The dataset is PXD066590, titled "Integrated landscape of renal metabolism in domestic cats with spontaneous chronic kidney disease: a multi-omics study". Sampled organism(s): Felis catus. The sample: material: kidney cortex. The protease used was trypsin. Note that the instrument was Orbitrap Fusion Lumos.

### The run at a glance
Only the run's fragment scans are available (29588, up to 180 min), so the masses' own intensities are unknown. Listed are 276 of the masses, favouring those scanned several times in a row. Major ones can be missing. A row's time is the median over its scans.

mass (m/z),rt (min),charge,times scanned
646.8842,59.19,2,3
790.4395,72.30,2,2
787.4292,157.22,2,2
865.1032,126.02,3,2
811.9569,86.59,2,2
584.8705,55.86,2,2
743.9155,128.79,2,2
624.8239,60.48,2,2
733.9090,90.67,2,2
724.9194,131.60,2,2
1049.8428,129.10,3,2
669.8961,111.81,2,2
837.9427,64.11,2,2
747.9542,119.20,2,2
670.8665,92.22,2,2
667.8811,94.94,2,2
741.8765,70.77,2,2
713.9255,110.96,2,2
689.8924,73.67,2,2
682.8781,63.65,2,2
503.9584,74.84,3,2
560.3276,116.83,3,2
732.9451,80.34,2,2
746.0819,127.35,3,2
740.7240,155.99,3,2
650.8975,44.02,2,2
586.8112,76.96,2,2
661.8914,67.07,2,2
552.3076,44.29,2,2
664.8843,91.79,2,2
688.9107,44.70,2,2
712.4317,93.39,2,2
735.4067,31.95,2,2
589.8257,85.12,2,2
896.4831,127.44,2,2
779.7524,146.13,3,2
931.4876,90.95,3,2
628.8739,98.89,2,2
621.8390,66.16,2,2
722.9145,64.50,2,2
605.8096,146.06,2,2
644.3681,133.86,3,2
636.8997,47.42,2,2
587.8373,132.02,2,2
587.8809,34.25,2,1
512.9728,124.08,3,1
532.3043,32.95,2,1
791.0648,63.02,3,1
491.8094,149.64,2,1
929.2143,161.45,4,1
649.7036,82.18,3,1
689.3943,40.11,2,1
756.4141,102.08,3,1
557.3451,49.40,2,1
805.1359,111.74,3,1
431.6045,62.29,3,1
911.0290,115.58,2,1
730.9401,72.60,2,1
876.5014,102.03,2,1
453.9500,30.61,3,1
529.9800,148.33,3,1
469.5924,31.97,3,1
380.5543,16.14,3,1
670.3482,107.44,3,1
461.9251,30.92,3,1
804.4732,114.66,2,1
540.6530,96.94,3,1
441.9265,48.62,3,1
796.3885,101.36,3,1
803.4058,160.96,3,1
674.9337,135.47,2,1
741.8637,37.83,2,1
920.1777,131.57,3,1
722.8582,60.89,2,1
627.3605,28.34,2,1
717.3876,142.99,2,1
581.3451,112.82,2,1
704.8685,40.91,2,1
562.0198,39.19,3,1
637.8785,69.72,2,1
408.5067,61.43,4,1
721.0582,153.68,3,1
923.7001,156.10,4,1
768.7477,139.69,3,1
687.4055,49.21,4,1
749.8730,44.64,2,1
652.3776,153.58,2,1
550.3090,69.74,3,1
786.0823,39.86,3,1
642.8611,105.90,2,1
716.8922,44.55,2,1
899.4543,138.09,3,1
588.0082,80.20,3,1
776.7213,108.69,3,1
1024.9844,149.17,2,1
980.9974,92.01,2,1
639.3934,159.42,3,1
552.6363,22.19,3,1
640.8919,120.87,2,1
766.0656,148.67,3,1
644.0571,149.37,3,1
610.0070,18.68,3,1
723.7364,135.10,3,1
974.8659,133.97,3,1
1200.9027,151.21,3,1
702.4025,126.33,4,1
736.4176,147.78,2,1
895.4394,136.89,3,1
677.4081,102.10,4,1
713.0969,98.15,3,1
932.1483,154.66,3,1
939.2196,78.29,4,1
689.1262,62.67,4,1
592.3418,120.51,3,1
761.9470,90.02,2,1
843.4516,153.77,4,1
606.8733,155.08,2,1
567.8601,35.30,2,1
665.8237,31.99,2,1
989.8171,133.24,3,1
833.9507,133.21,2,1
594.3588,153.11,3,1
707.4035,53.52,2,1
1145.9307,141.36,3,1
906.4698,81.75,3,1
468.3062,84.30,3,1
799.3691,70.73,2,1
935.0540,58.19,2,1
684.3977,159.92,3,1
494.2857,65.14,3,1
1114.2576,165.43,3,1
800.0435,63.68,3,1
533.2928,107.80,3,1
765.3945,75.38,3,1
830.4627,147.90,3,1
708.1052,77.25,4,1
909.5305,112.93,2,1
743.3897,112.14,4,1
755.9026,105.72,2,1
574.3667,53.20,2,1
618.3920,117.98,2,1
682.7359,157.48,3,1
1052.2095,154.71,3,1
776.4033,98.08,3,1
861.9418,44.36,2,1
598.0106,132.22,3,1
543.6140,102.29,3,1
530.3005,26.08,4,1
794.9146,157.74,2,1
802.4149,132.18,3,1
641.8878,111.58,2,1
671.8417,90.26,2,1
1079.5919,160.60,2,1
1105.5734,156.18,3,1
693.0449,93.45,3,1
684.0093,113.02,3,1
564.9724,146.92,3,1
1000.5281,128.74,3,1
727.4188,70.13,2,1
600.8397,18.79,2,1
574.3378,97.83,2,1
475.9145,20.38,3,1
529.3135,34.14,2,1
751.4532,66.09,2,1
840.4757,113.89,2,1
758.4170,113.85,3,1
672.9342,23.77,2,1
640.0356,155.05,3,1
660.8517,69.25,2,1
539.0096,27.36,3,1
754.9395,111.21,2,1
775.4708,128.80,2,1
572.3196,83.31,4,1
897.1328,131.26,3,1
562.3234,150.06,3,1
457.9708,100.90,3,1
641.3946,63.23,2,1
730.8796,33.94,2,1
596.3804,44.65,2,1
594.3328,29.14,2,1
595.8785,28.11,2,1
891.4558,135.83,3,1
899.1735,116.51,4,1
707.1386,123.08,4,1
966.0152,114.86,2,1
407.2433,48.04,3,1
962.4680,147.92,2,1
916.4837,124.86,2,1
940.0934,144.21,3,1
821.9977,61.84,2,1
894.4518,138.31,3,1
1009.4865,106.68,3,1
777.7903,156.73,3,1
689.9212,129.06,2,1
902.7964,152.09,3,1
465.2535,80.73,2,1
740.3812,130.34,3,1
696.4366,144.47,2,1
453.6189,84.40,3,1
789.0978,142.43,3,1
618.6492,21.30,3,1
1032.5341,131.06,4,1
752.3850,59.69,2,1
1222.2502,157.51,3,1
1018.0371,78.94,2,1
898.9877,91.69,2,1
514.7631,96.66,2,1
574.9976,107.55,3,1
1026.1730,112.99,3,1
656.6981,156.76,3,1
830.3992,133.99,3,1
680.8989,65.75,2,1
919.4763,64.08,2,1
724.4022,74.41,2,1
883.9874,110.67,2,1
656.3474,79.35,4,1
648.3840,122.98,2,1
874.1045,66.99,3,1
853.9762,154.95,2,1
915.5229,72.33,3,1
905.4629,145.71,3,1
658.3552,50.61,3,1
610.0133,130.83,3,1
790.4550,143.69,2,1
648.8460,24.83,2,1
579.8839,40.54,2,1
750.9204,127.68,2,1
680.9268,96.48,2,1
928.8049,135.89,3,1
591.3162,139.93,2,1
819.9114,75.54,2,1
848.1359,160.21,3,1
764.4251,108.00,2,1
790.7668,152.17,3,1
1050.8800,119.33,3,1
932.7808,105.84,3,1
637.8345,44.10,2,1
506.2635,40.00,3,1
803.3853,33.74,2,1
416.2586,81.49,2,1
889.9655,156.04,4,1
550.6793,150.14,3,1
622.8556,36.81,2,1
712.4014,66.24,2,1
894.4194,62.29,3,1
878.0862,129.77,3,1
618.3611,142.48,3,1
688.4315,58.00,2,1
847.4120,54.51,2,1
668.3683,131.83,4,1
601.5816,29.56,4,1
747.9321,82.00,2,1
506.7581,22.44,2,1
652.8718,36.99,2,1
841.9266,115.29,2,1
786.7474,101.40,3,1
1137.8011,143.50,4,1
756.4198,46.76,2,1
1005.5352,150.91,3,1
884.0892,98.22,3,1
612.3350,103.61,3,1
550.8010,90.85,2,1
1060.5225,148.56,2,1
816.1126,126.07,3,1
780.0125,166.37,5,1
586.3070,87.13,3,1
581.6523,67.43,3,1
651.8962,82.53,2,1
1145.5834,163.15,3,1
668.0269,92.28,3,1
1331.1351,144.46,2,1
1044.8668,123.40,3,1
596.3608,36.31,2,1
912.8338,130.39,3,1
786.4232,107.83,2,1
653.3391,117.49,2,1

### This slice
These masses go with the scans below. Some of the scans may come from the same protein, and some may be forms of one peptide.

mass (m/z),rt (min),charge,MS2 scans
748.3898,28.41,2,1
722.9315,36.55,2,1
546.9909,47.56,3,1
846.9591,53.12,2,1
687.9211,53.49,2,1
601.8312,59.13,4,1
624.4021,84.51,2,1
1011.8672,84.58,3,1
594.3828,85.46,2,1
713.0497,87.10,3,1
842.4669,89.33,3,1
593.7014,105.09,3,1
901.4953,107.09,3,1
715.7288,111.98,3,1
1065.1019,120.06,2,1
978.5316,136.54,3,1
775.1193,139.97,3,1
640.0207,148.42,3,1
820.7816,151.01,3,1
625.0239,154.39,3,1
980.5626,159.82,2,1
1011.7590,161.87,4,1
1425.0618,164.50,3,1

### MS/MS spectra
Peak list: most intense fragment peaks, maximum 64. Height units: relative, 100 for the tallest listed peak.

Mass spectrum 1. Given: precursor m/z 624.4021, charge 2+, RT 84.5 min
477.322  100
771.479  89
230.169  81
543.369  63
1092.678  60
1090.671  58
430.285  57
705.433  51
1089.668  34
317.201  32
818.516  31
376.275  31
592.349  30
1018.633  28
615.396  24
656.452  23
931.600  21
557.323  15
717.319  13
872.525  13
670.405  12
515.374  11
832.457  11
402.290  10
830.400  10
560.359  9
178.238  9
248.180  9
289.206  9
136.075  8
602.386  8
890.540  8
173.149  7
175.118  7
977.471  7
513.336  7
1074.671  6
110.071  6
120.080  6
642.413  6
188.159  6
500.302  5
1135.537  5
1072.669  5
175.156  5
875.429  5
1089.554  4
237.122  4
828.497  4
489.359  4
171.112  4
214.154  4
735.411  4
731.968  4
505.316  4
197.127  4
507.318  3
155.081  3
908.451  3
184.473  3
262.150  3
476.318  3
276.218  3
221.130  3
Match: [+229.1629]-SLILDTK[+229.1629]
P(correct): 99%
Interpreted peaks:
ion	m/z
y2	477.322
b5	771.479
intact tag	230.169
b3	543.369
b2	430.285
y4	705.433
b1	317.201
y5	818.516
y1	376.275
y3	592.349
prec-H2O^2	615.396
b4	656.452
y6	931.600
b6	872.525
a3	515.374
a2	402.290
a1	289.206

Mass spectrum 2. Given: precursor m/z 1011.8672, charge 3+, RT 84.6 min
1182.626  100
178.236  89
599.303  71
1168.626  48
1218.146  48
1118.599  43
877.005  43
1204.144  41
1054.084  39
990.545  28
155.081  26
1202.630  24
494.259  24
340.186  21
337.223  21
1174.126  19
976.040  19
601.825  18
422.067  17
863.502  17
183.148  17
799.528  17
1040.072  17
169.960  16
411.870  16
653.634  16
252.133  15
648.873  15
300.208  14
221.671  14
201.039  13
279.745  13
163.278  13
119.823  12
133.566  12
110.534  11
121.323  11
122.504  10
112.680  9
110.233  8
Match: [+229.1629]-EK[+229.1629]ENQDRPLALPEQEQAPGPLES
P(correct): 90%
Interpreted peaks:
ion	m/z
b16^2	1182.626
y6	599.303
b17^2	1218.146
b15^2	1118.599
b11^2	877.005
b14^2	1054.084
b6	1202.630
internal-PGPLE	494.259
internal-LPE	340.186
b16-NH3^2	1174.126
b6^2	601.825
internal-PGP	252.133

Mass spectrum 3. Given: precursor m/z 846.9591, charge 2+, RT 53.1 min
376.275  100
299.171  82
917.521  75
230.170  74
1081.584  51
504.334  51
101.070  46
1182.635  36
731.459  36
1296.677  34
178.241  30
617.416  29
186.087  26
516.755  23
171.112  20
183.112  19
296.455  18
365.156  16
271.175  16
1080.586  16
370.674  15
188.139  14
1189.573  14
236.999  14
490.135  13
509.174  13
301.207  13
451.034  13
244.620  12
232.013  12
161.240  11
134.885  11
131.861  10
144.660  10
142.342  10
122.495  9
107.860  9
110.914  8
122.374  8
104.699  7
Match: LGQVNTYADNLQK[+229.1629]
P(correct): 99%
Interpreted peaks:
ion	m/z
y1	376.275
b3	299.171
y6	917.521
intact tag	230.170
y2	504.334
immonium Q	101.070
y4	731.459
y3	617.416
internal-GQ	186.087
b2	171.112
a3	271.175
y7	1080.586
b11	1189.573

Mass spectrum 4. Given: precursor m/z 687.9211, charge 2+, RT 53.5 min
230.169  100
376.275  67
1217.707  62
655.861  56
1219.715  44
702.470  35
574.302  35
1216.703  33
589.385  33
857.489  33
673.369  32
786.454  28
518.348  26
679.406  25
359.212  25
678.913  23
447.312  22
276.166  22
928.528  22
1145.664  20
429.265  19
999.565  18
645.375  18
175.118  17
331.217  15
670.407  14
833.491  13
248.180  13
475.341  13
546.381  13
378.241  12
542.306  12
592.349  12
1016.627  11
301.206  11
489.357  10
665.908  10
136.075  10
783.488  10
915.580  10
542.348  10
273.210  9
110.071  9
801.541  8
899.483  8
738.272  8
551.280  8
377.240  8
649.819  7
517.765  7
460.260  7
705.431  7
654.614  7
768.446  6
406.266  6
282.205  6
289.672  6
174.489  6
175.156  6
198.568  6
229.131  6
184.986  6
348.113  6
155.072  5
Match: [+229.1629]-ETNVLAAAK[+229.1629]
P(correct): 99%
Interpreted peaks:
ion	m/z
intact tag	230.169
y1	376.275
y5	702.470
b3	574.302
y4	589.385
b6	857.489
b4	673.369
b5	786.454
y3	518.348
prec-NH3^2	679.406
b1	359.212
prec-H2O^2	678.913
y2	447.312
b7	928.528
b8	999.565
a4	645.375
a1	331.217
y8	1016.627
y7	915.580
y6	801.541
b2	460.260
b5-H2O	768.446

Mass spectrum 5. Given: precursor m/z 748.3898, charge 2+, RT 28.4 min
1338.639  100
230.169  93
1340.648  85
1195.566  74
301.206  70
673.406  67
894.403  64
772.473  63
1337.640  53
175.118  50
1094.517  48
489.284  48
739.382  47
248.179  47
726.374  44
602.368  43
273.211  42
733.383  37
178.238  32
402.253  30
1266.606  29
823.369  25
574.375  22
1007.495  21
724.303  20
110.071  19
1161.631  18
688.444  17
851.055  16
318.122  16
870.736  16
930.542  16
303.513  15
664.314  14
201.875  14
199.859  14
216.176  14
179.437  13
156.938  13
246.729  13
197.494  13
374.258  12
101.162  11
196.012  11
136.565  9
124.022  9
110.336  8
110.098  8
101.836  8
Match: [+229.1629]-ATSIAVTGSGSC[+57.0215]R
P(correct): 99%
Interpreted peaks:
ion	m/z
intact tag	230.169
y12	1195.566
b1	301.206
b5	673.406
y9	894.403
b6	772.473
y1	175.118
y11	1094.517
b3	489.284
prec-H2O^2	739.382
b4	602.368
a1	273.211
b2	402.253
y8	823.369
a4	574.375
y10	1007.495
y7	724.303
b11	1161.631
y2-NH3	318.122
b8	930.542
a2	374.258

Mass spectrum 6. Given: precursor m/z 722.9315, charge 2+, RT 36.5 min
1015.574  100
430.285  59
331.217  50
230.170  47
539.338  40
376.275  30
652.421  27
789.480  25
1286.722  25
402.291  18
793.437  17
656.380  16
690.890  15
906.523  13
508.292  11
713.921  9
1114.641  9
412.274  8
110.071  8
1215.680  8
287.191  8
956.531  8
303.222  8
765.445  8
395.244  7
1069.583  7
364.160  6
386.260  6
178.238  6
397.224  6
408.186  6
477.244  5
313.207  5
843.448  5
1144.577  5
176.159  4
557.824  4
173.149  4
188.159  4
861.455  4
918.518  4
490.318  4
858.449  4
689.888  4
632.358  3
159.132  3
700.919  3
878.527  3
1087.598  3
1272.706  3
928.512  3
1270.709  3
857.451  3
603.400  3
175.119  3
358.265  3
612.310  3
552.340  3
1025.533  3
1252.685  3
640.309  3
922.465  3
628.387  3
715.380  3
Match: [+229.1629]-TVPEHLYK[+229.1629]
P(correct): 99%
Interpreted peaks:
ion	m/z
y6	1015.574
b2	430.285
b1	331.217
intact tag	230.170
y2	539.338
y1	376.275
y3	652.421
y4	789.480
a2	402.291
b5	793.437
b4	656.380
b6	906.523
y6^2	508.292
prec-H2O^2	713.921
y7	1114.641
b2-H2O	412.274
immonium H	110.071
a1	303.222
a5	765.445
y4^2	395.244
b7	1069.583
internal-PEH	364.160
b5^2	397.224
internal-PEHL	477.244
y7^2	557.824
y5	918.518
a6	878.527
y1-H2O	358.265
internal-PEHLY	640.309
a4	628.387

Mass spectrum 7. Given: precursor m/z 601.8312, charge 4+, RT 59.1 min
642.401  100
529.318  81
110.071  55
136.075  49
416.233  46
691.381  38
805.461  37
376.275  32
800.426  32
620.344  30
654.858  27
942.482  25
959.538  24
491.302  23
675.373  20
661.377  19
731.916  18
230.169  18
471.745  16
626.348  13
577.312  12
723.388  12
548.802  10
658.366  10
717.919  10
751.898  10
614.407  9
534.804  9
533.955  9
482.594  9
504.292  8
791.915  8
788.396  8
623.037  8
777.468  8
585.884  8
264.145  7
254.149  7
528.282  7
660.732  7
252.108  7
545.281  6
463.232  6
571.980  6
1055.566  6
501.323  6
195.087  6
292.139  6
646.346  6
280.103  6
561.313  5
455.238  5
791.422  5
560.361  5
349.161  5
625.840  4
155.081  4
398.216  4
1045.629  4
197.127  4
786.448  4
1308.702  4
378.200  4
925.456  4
Match: [+229.1629]-ADIIYPGHGPVIHNAEDK[+229.1629]
P(correct): 99%
Interpreted peaks:
ion	m/z
b4	642.401
b3	529.318
immonium H	110.071
immonium Y	136.075
b2	416.233
y4	691.381
b5	805.461
y1	376.275
y13^2	800.426
y3	620.344
y10^2	654.858
y6	942.482
b7	959.538
y2	491.302
b11^2	675.373
b12^2	731.916
intact tag	230.169
y6^2	471.745
y9^2	626.348
b9^2	577.312
y11^2	723.388
b8^2	548.802
y12^2	751.898
a4	614.407
y13^3	533.955
y11^3	482.594
y13-NH3^2	791.915
y5-NH3	788.396
a5	777.468
internal-GPV	254.149
y7^2	528.282
internal-HN	252.108
internal-PGHGPV	545.281
y6-NH3^2	463.232
b14^3	571.980
y7	1055.566
a3	501.323
internal-GH	195.087
internal-PGH	292.139
y10-NH3^2	646.346
internal-PVIHN	561.313
y13-H2O^2	791.422
internal-PGHG	349.161
b10^2	625.840
internal-PG	155.081
internal-PV	197.127
y10	1308.702
y6-NH3	925.456

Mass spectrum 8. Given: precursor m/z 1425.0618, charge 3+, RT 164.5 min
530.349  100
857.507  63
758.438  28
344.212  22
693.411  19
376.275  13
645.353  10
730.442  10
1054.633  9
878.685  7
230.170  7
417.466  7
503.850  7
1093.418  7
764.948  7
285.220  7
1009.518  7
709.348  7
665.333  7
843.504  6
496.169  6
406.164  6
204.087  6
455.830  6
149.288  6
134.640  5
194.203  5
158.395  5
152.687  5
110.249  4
Match: [+229.1629]-NPFGLVPVLENSQGQLIYESAITC[+57.0215]EYLDEAYPGK[+229.1629]
P(correct): 60%
Interpreted peaks:
ion	m/z
y3	530.349
b6	857.507
b5	758.438
b1	344.212
y4	693.411
y1	376.275
b4	645.353
a5	730.442
intact tag	230.170

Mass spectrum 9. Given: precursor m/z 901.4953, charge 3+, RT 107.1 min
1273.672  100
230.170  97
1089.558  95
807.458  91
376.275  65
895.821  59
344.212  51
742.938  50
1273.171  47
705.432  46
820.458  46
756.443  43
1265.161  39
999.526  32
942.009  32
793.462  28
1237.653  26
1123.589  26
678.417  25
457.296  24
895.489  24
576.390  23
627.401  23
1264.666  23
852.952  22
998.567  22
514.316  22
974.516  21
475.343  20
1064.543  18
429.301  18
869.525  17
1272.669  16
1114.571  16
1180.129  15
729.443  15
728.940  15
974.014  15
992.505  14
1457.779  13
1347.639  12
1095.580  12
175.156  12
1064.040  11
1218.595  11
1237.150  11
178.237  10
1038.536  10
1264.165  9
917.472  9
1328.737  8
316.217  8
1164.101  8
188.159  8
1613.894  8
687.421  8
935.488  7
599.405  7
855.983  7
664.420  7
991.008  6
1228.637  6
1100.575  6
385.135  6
Match: [+229.1629]-NLGLELEK[+229.1629]EEPGDDETVK[+229.1629]
P(correct): 99%
Interpreted peaks:
ion	m/z
intact tag	230.170
y8	1089.558
b10^2	807.458
y1	376.275
prec-NH3^3	895.821
b1	344.212
b9^2	742.938
y4	705.432
y5	820.458
b5	756.443
b14^2	999.526
b13^2	942.009
y16^2	1123.589
b8^2	678.417
b2	457.296
prec-H2O^3	895.489
y3	576.390
b4	627.401
y11^2	852.952
b7	998.567
b3	514.316
y13^2+i	974.516
y2	475.343
b15^2+i	1064.543
a2	429.301
b6	869.525
b16^2	1114.571
y17^2	1180.129
y13^2	974.014
y7	992.505
y10	1347.639
b15^2	1064.040
y9	1218.595
y14^2	1038.536
y12^2	917.472
a1	316.217
b17^2	1164.101
y4-H2O	687.421
y6	935.488
a4	599.405
b11^2	855.983
b14-NH3^2	991.008
internal-PGDD	385.135

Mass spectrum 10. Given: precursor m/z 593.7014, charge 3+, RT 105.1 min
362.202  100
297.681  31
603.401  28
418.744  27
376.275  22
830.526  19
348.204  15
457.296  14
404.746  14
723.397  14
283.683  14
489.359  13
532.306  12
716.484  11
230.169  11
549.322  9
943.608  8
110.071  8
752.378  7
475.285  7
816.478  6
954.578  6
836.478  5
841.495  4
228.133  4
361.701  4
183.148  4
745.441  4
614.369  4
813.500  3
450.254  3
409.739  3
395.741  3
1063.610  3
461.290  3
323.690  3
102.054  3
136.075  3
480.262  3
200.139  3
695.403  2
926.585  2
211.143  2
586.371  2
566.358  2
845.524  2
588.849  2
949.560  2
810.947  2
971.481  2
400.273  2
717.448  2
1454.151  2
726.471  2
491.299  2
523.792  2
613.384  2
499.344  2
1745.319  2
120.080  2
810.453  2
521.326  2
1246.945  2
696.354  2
Match: [+229.1629]-GIGHEIININLK[+229.1629]
P(correct): 99%
Interpreted peaks:
ion	m/z
b5^2	362.202
b4^2	297.681
y3	603.401
b6^2	418.744
y1	376.275
y5	830.526
b3	457.296
b5	723.397
y2	489.359
b8^2	532.306
y4	716.484
intact tag	230.169
y6	943.608
immonium H	110.071
b7^2	475.285
b6	836.478
internal-IN	228.133
y5-NH3	813.500
b6-H2O^2	409.739
b8	1063.610
immonium E	102.054
internal-IN-CO	200.139
a5	695.403
y6-NH3	926.585
y3-NH3	586.371
b9^2	588.849
b7	949.560
b2	400.273
b8-NH3^2	523.792

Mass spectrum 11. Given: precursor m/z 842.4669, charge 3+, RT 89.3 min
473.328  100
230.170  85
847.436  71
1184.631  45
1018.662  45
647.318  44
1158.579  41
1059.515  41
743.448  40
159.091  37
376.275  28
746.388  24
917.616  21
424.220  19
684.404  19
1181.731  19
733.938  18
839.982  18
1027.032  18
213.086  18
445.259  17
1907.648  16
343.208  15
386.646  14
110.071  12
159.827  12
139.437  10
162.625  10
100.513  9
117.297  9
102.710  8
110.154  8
Match: [+229.1629]-SQSDVTPDVWYTSK[+229.1629]PK[+229.1629]
P(correct): 99%
Interpreted peaks:
ion	m/z
y2	473.328
intact tag	230.170
b6	847.436
y5	1018.662
b4	647.318
b9	1158.579
b8	1059.515
immonium W	159.091
y1	376.275
b5	746.388
y4	917.616
y7^2	684.404
y6	1181.731
y8^2	733.938
y10^2	839.982
b14^2	1027.032
internal-PD	213.086
b2	445.259

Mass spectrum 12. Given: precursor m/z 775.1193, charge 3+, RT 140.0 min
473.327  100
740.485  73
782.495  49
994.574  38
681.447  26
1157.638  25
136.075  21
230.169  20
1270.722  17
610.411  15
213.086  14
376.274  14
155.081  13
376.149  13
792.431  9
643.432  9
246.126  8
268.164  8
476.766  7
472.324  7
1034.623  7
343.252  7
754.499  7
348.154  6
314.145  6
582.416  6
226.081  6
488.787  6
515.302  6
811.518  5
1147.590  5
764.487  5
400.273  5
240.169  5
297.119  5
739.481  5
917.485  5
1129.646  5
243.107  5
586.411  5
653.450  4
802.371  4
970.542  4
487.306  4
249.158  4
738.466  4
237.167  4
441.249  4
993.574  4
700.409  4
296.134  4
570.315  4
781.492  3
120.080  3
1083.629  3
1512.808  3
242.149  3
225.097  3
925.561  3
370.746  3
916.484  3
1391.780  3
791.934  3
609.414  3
Match: unassigned

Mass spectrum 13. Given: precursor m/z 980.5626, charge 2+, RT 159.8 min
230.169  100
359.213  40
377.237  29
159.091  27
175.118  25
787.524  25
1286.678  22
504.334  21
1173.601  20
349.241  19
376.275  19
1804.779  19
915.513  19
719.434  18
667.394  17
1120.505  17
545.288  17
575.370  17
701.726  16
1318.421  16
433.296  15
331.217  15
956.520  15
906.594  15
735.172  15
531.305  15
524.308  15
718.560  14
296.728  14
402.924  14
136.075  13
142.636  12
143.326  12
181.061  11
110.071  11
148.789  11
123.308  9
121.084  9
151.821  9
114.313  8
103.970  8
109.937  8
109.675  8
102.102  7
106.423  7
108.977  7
Match: [+229.1629]-EWGSLLEELVAAGK[+229.1629]
P(correct): 99%
Interpreted peaks:
ion	m/z
intact tag	230.169
b1	359.213
immonium W	159.091
y6	787.524
b9	1286.678
y3	504.334
b8	1173.601
y1	376.275
b6	915.513
b2	545.288
y4	575.370
y2	433.296
a1	331.217

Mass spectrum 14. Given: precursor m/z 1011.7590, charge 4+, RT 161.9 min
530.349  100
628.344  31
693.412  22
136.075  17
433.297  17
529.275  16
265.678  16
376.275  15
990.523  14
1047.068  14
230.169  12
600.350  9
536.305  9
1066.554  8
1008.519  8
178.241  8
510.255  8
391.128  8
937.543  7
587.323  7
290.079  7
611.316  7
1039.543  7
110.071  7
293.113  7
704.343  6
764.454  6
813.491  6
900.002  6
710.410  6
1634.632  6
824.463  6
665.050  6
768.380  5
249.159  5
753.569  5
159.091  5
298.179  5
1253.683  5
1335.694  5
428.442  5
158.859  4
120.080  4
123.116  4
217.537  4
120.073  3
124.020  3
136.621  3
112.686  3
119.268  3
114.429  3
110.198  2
Match: NPFGLVPVLENSQGQLIYESAITC[+57.0215]EYLDEAYPGK[+229.1629]
P(correct): 90%
Interpreted peaks:
ion	m/z
y3	530.349
b6	628.344
y4	693.412
immonium Y	136.075
y2	433.297
b5	529.275
y3^2	265.678
y1	376.275
intact tag	230.169
a6	600.350
y7	1008.519
internal-TC[+57.0215]E	391.128
b9	937.543
internal-C[+57.0215]E	290.079
b6-NH3	611.316
internal-YE	293.113
y5	764.454
b8	824.463
immonium F	120.080

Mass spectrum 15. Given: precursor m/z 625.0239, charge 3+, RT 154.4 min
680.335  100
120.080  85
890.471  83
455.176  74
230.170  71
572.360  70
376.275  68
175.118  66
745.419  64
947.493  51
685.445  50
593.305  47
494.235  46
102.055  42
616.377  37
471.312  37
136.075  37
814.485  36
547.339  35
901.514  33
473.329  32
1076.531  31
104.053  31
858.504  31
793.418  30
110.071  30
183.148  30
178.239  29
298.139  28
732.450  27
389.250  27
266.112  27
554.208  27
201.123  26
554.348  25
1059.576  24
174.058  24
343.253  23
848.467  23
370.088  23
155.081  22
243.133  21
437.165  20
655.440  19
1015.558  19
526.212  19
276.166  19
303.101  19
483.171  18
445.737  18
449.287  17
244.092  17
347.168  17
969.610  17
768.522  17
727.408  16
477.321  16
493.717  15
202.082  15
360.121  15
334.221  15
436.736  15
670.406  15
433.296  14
Match: [+229.1629]-IQTLESNLENLLTR
P(correct): 99%
Interpreted peaks:
ion	m/z
intact tag	230.170
b3	572.360
y1	175.118
y6	745.419
b4	685.445
immonium E	102.055
y5	616.377
b2	471.312
b5	814.485
b6	901.514
y7	858.504
y3	389.250
b3-H2O	554.348
y9	1059.576
b1	343.253
b7	1015.558
y2	276.166
y6-H2O	727.408

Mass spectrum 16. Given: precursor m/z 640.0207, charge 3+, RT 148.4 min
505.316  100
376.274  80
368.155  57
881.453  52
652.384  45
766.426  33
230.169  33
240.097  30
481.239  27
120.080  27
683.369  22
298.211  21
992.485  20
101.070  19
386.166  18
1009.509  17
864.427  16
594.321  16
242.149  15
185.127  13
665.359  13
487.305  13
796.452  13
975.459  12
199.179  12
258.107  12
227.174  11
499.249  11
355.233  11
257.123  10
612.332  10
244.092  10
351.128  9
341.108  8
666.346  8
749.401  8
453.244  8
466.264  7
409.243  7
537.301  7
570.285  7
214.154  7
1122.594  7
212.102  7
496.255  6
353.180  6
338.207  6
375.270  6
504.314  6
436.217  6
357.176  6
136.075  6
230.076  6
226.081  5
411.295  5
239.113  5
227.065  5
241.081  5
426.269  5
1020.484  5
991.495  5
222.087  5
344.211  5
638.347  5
Match: EQQILALLQDNFEK[+229.1629]
P(correct): 99%
Interpreted peaks:
ion	m/z
y2	505.316
y1	376.274
b3-H2O	368.155
y5	881.453
y3	652.384
y4	766.426
intact tag	230.169
b2-H2O	240.097
b4-H2O	481.239
immonium F	120.080
b6	683.369
internal-ILA	298.211
y6-NH3	992.485
immonium Q	101.070
b3	386.166
y6	1009.509
y5-NH3	864.427
b5-H2O	594.321
internal-QI	242.149
internal-LA	185.127
b6-H2O	665.359
y2-H2O	487.305
b7	796.452
internal-IL-CO	199.179
b2	258.107
internal-IL	227.174
b4	499.249
internal-QIL	355.233
internal-QQ	257.123
b5	612.332
internal-QD	244.092
b6-NH3	666.346
y4-NH3	749.401
internal-QI-CO	214.154
y7	1122.594
y6-H2O^2	496.255
internal-LQD	357.176
internal-DN	230.076
internal-ILAL	411.295
b2-NH3	241.081
internal-QILA	426.269
y6-H2O	991.495

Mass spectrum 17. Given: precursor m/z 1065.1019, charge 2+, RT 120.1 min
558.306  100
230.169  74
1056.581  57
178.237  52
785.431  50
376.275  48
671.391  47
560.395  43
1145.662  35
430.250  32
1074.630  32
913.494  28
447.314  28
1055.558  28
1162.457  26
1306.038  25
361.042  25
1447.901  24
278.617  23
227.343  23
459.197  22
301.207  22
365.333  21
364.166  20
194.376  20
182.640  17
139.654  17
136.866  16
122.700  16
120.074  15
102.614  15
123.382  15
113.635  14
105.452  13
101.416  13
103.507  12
Match: [+229.1629]-AEQINQAAGEASAVLAK[+229.1629]
P(correct): 99%
Interpreted peaks:
ion	m/z
b3	558.306
intact tag	230.169
prec-NH3^2	1056.581
b5	785.431
y1	376.275
b4	671.391
y3	560.395
y10	1145.662
b2	430.250
y9	1074.630
b6	913.494
y2	447.314
b8	1055.558
b1	301.207

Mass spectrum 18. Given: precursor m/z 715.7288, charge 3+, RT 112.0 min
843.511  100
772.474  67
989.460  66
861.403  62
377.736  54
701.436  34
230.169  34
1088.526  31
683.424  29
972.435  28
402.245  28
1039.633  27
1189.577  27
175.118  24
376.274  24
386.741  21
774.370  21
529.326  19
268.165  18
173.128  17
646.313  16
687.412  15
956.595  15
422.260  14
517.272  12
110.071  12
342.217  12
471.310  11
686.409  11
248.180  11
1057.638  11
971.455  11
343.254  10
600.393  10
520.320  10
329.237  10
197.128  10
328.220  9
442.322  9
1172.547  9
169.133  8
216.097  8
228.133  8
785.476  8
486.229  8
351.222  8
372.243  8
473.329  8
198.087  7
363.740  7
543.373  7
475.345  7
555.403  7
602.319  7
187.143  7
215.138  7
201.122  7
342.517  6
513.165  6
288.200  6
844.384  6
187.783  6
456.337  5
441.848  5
Match: [+229.1629]-VLTGTAALTVQSQEDNLR
P(correct): 99%
Interpreted peaks:
ion	m/z
b7	843.511
b6	772.474
y8	989.460
y7	861.403
b5	701.436
intact tag	230.169
y9	1088.526
b5-H2O	683.424
y8-NH3	972.435
y3	402.245
b9-H2O	1039.633
y10	1189.577
y1	175.118
y6	774.370
internal-TV-CO	173.128
y5	646.313
b8	956.595
y4	517.272
b9	1057.638
y8-H2O	971.455
b4	600.393
b1	329.237
internal-LT-H2O	197.128
b2	442.322
y10-NH3	1172.547
internal-QS	216.097
internal-VQ	228.133
y8-H2O^2	486.229
internal-QS-H2O	198.087
b3	543.373
internal-LT-CO	187.143
internal-LT	215.138
internal-TV	201.122
y2	288.200
y7-NH3	844.384

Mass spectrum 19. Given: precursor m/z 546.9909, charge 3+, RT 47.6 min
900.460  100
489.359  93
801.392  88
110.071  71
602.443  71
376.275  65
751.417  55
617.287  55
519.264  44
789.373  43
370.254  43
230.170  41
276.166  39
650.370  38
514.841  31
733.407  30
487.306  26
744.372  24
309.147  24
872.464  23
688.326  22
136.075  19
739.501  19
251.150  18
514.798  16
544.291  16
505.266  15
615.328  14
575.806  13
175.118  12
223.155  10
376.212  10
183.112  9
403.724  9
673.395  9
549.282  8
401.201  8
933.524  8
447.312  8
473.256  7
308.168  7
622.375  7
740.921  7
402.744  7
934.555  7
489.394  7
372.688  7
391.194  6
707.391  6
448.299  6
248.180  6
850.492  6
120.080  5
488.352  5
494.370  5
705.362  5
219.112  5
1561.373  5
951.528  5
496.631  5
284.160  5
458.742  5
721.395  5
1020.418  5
Match: [+229.1629]-DQAAEGVHLIK[+229.1629]
P(correct): 99%
Interpreted peaks:
ion	m/z
b7	900.460
y2	489.359
b6	801.392
immonium H	110.071
y3	602.443
y1	376.275
b8^2	519.264
y4^2	370.254
intact tag	230.170
b5	744.372
a7	872.464
y4	739.501
internal-HL	251.150
b3	544.291
b4	615.328
b9^2	575.806
internal-HL-CO	223.155
b2	473.256
y6^2	448.299

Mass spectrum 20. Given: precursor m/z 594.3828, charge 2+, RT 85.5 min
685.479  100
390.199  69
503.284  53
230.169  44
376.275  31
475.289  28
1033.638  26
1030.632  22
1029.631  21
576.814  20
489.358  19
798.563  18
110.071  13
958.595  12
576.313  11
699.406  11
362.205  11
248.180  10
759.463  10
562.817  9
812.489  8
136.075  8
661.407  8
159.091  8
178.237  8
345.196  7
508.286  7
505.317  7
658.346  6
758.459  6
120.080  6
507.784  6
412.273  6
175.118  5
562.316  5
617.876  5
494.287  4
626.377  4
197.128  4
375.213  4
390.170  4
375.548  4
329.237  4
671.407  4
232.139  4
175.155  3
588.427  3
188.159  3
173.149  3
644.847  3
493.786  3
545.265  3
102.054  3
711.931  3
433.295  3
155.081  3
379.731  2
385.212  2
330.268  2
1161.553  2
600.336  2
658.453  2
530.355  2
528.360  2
Match: no reliable match

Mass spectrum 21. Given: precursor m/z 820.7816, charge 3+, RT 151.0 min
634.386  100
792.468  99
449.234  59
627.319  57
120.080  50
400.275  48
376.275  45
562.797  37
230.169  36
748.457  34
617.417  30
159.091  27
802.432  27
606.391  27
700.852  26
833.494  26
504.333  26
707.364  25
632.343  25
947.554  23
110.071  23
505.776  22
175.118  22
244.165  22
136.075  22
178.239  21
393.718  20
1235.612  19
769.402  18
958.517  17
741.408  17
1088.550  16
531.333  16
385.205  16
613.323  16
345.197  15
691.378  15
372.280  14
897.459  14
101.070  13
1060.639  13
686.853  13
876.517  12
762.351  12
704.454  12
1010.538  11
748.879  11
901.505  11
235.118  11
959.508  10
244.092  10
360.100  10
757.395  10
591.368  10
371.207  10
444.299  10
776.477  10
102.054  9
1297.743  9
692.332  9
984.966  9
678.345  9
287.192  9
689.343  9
Match: [+229.1629]-DLSSHQLNEFLAQMLQK[+229.1629]
P(correct): 99%
Interpreted peaks:
ion	m/z
b6^2	449.234
b9^2	627.319
immonium F	120.080
y1	376.275
b8^2	562.797
intact tag	230.169
y4	748.457
y3	617.417
b10^2	700.852
y2	504.333
b4	632.343
y6	947.554
immonium H	110.071
b7^2	505.776
b9-H2O	1235.612
b5	769.402
y14^2	958.517
a5	741.408
b5^2	385.205
b1	345.197
b6	897.459
immonium Q	101.070
y7	1060.639
y5	876.517
b7	1010.538
b11-NH3^2	748.879
internal-NE	244.092
b11^2	757.395
immonium E	102.054

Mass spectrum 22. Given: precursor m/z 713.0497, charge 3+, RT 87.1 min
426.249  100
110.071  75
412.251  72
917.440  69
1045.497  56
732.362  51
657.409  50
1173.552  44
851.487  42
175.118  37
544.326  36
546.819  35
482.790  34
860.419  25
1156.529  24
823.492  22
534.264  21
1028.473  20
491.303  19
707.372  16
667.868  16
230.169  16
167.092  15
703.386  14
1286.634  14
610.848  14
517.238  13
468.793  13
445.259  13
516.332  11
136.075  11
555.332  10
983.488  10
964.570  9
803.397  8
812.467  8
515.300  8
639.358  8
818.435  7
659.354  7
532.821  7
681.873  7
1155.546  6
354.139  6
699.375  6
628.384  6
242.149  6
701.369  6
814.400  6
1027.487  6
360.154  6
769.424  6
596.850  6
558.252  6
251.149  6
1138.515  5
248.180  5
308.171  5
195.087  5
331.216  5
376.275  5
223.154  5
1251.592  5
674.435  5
Match: [+229.1629]-TNVLGHLQQGGAPTPFDR
P(correct): 99%
Interpreted peaks:
ion	m/z
b6^2	426.249
immonium H	110.071
y9	917.440
y10	1045.497
y6	732.362
b4	657.409
y11	1173.552
b6	851.487
y1	175.118
b3	544.326
b8^2	546.819
b7^2	482.790
y8	860.419
y11-NH3	1156.529
a6	823.492
y4	534.264
y10-NH3	1028.473
prec-NH3^3	707.372
b11^2	667.868
intact tag	230.169
internal-GH-CO	167.092
b12^2	703.386
y12	1286.634
b9^2	610.848
y4-NH3	517.238
b2	445.259
a3	516.332
b7	964.570
y7	803.397
b10^2	639.358
b11-NH3^2	659.354
y11-H2O	1155.546
internal-LQ	242.149
y10-H2O	1027.487
internal-PFD	360.154
internal-PTPFD	558.252
internal-HL	251.149
internal-LGH	308.171
internal-GH	195.087
b1	331.216
internal-HL-CO	223.154

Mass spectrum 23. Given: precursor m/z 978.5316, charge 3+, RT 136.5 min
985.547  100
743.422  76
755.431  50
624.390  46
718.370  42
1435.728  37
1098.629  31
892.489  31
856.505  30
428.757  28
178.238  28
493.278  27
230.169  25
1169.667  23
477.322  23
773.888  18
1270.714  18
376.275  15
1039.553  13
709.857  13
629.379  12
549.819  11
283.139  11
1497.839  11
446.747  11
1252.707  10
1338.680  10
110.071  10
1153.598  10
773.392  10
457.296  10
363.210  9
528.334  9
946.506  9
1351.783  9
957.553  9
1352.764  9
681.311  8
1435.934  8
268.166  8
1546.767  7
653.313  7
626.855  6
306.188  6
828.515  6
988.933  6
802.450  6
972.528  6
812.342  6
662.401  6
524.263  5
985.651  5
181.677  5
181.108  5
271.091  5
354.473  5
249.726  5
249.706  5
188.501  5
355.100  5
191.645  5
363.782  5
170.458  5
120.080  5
Match: not identified
Several fragments fit a peptide of similar m/z: [+229.1629]-LNATNIELATVQPGQNFHMFTK[+229.1629], charge 3, m/z 978.20; its peaks: y1 376.275, b2 457.296, y2 477.322, b3 528.334, y3 624.390, b4 629.379, b5 743.422, y4 755.431, b6 856.505, y5 892.489, b7 985.547, y6 1039.553, b8 1098.629, y7 1153.598, b9 1169.667, b10 1270.714, y9 1338.680, y10 1435.728, b12 1497.839

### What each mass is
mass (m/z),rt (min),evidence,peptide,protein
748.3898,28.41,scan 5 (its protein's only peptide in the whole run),[+229.1629]-ATSIAVTGSGSC[+57.0215]R,DAG1 (rests on one peptide)
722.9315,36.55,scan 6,[+229.1629]-TVPEHLYK[+229.1629],LACTB2
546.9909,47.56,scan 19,[+229.1629]-DQAAEGVHLIK[+229.1629],MRPS22
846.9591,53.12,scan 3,LGQVNTYADNLQK[+229.1629],APOA4
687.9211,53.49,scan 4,[+229.1629]-ETNVLAAAK[+229.1629],SLK
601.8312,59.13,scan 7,[+229.1629]-ADIIYPGHGPVIHNAEDK[+229.1629],LACTB2
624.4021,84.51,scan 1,[+229.1629]-SLILDTK[+229.1629],LTA4H
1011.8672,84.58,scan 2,[+229.1629]-EK[+229.1629]ENQDRPLALPEQEQAPGPLES,APOA4
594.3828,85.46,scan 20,unassigned,-
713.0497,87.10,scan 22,[+229.1629]-TNVLGHLQQGGAPTPFDR,PFKL
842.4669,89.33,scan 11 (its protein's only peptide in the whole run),[+229.1629]-SQSDVTPDVWYTSK[+229.1629]PK[+229.1629],FUCA2 (rests on one peptide)
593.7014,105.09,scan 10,[+229.1629]-GIGHEIININLK[+229.1629],GSTO1
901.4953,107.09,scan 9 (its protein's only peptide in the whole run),[+229.1629]-NLGLELEK[+229.1629]EEPGDDETVK[+229.1629],SMIM24 (rests on one peptide)
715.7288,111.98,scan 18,[+229.1629]-VLTGTAALTVQSQEDNLR,LTA4H
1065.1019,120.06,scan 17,[+229.1629]-AEQINQAAGEASAVLAK[+229.1629],STOML2
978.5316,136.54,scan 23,unassigned,-
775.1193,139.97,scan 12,unassigned,-
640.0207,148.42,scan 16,EQQILALLQDNFEK[+229.1629],LACTB2
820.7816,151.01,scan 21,[+229.1629]-DLSSHQLNEFLAQMLQK[+229.1629],LTA4H
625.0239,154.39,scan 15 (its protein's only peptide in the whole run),[+229.1629]-IQTLESNLENLLTR,TBC1D4 (rests on one peptide)
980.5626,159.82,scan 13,[+229.1629]-EWGSLLEELVAAGK[+229.1629],PFKL
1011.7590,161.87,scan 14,NPFGLVPVLENSQGQLIYESAITC[+57.0215]EYLDEAYPGK[+229.1629],GSTO1
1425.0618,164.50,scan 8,[+229.1629]-NPFGLVPVLENSQGQLIYESAITC[+57.0215]EYLDEAYPGK[+229.1629] (uncertain),"GSTO1, if the peptide is right"

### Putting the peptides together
- Scans 1, 18 and 21: 3 peptides of Leukotriene A(4) hydrolase (LTA4H, A0ABI7XWI5). These scans cover residues 34-58 and 502-518 of its 619 residues.
- Scans 2 and 3: 2 peptides of Apolipoprotein A-IV (APOA4, M3W955). These scans cover residues 66-78 and 360-382 of its 382 residues.
- Scans 6, 7 and 16: 3 peptides of Endoribonuclease LACTB2 (LACTB2, A0ABI7W6Y1). These scans cover residues 192-209, 221-234 and 248-255 of its 288 residues.
- Scans 10 and 14: 2 peptides of Glutathione-dependent dehydroascorbate reductase (GSTO1, A0ABI7VZB1). These scans cover residues 121-132 and 142-175 of its 316 residues. Scan 8 may belong here too.
- Scans 13 and 22: 2 peptides of ATP-dependent 6-phosphofructokinase (PFKL, A0ABI7XWV2). These scans cover residues 131-144 and 692-709 of its 817 residues.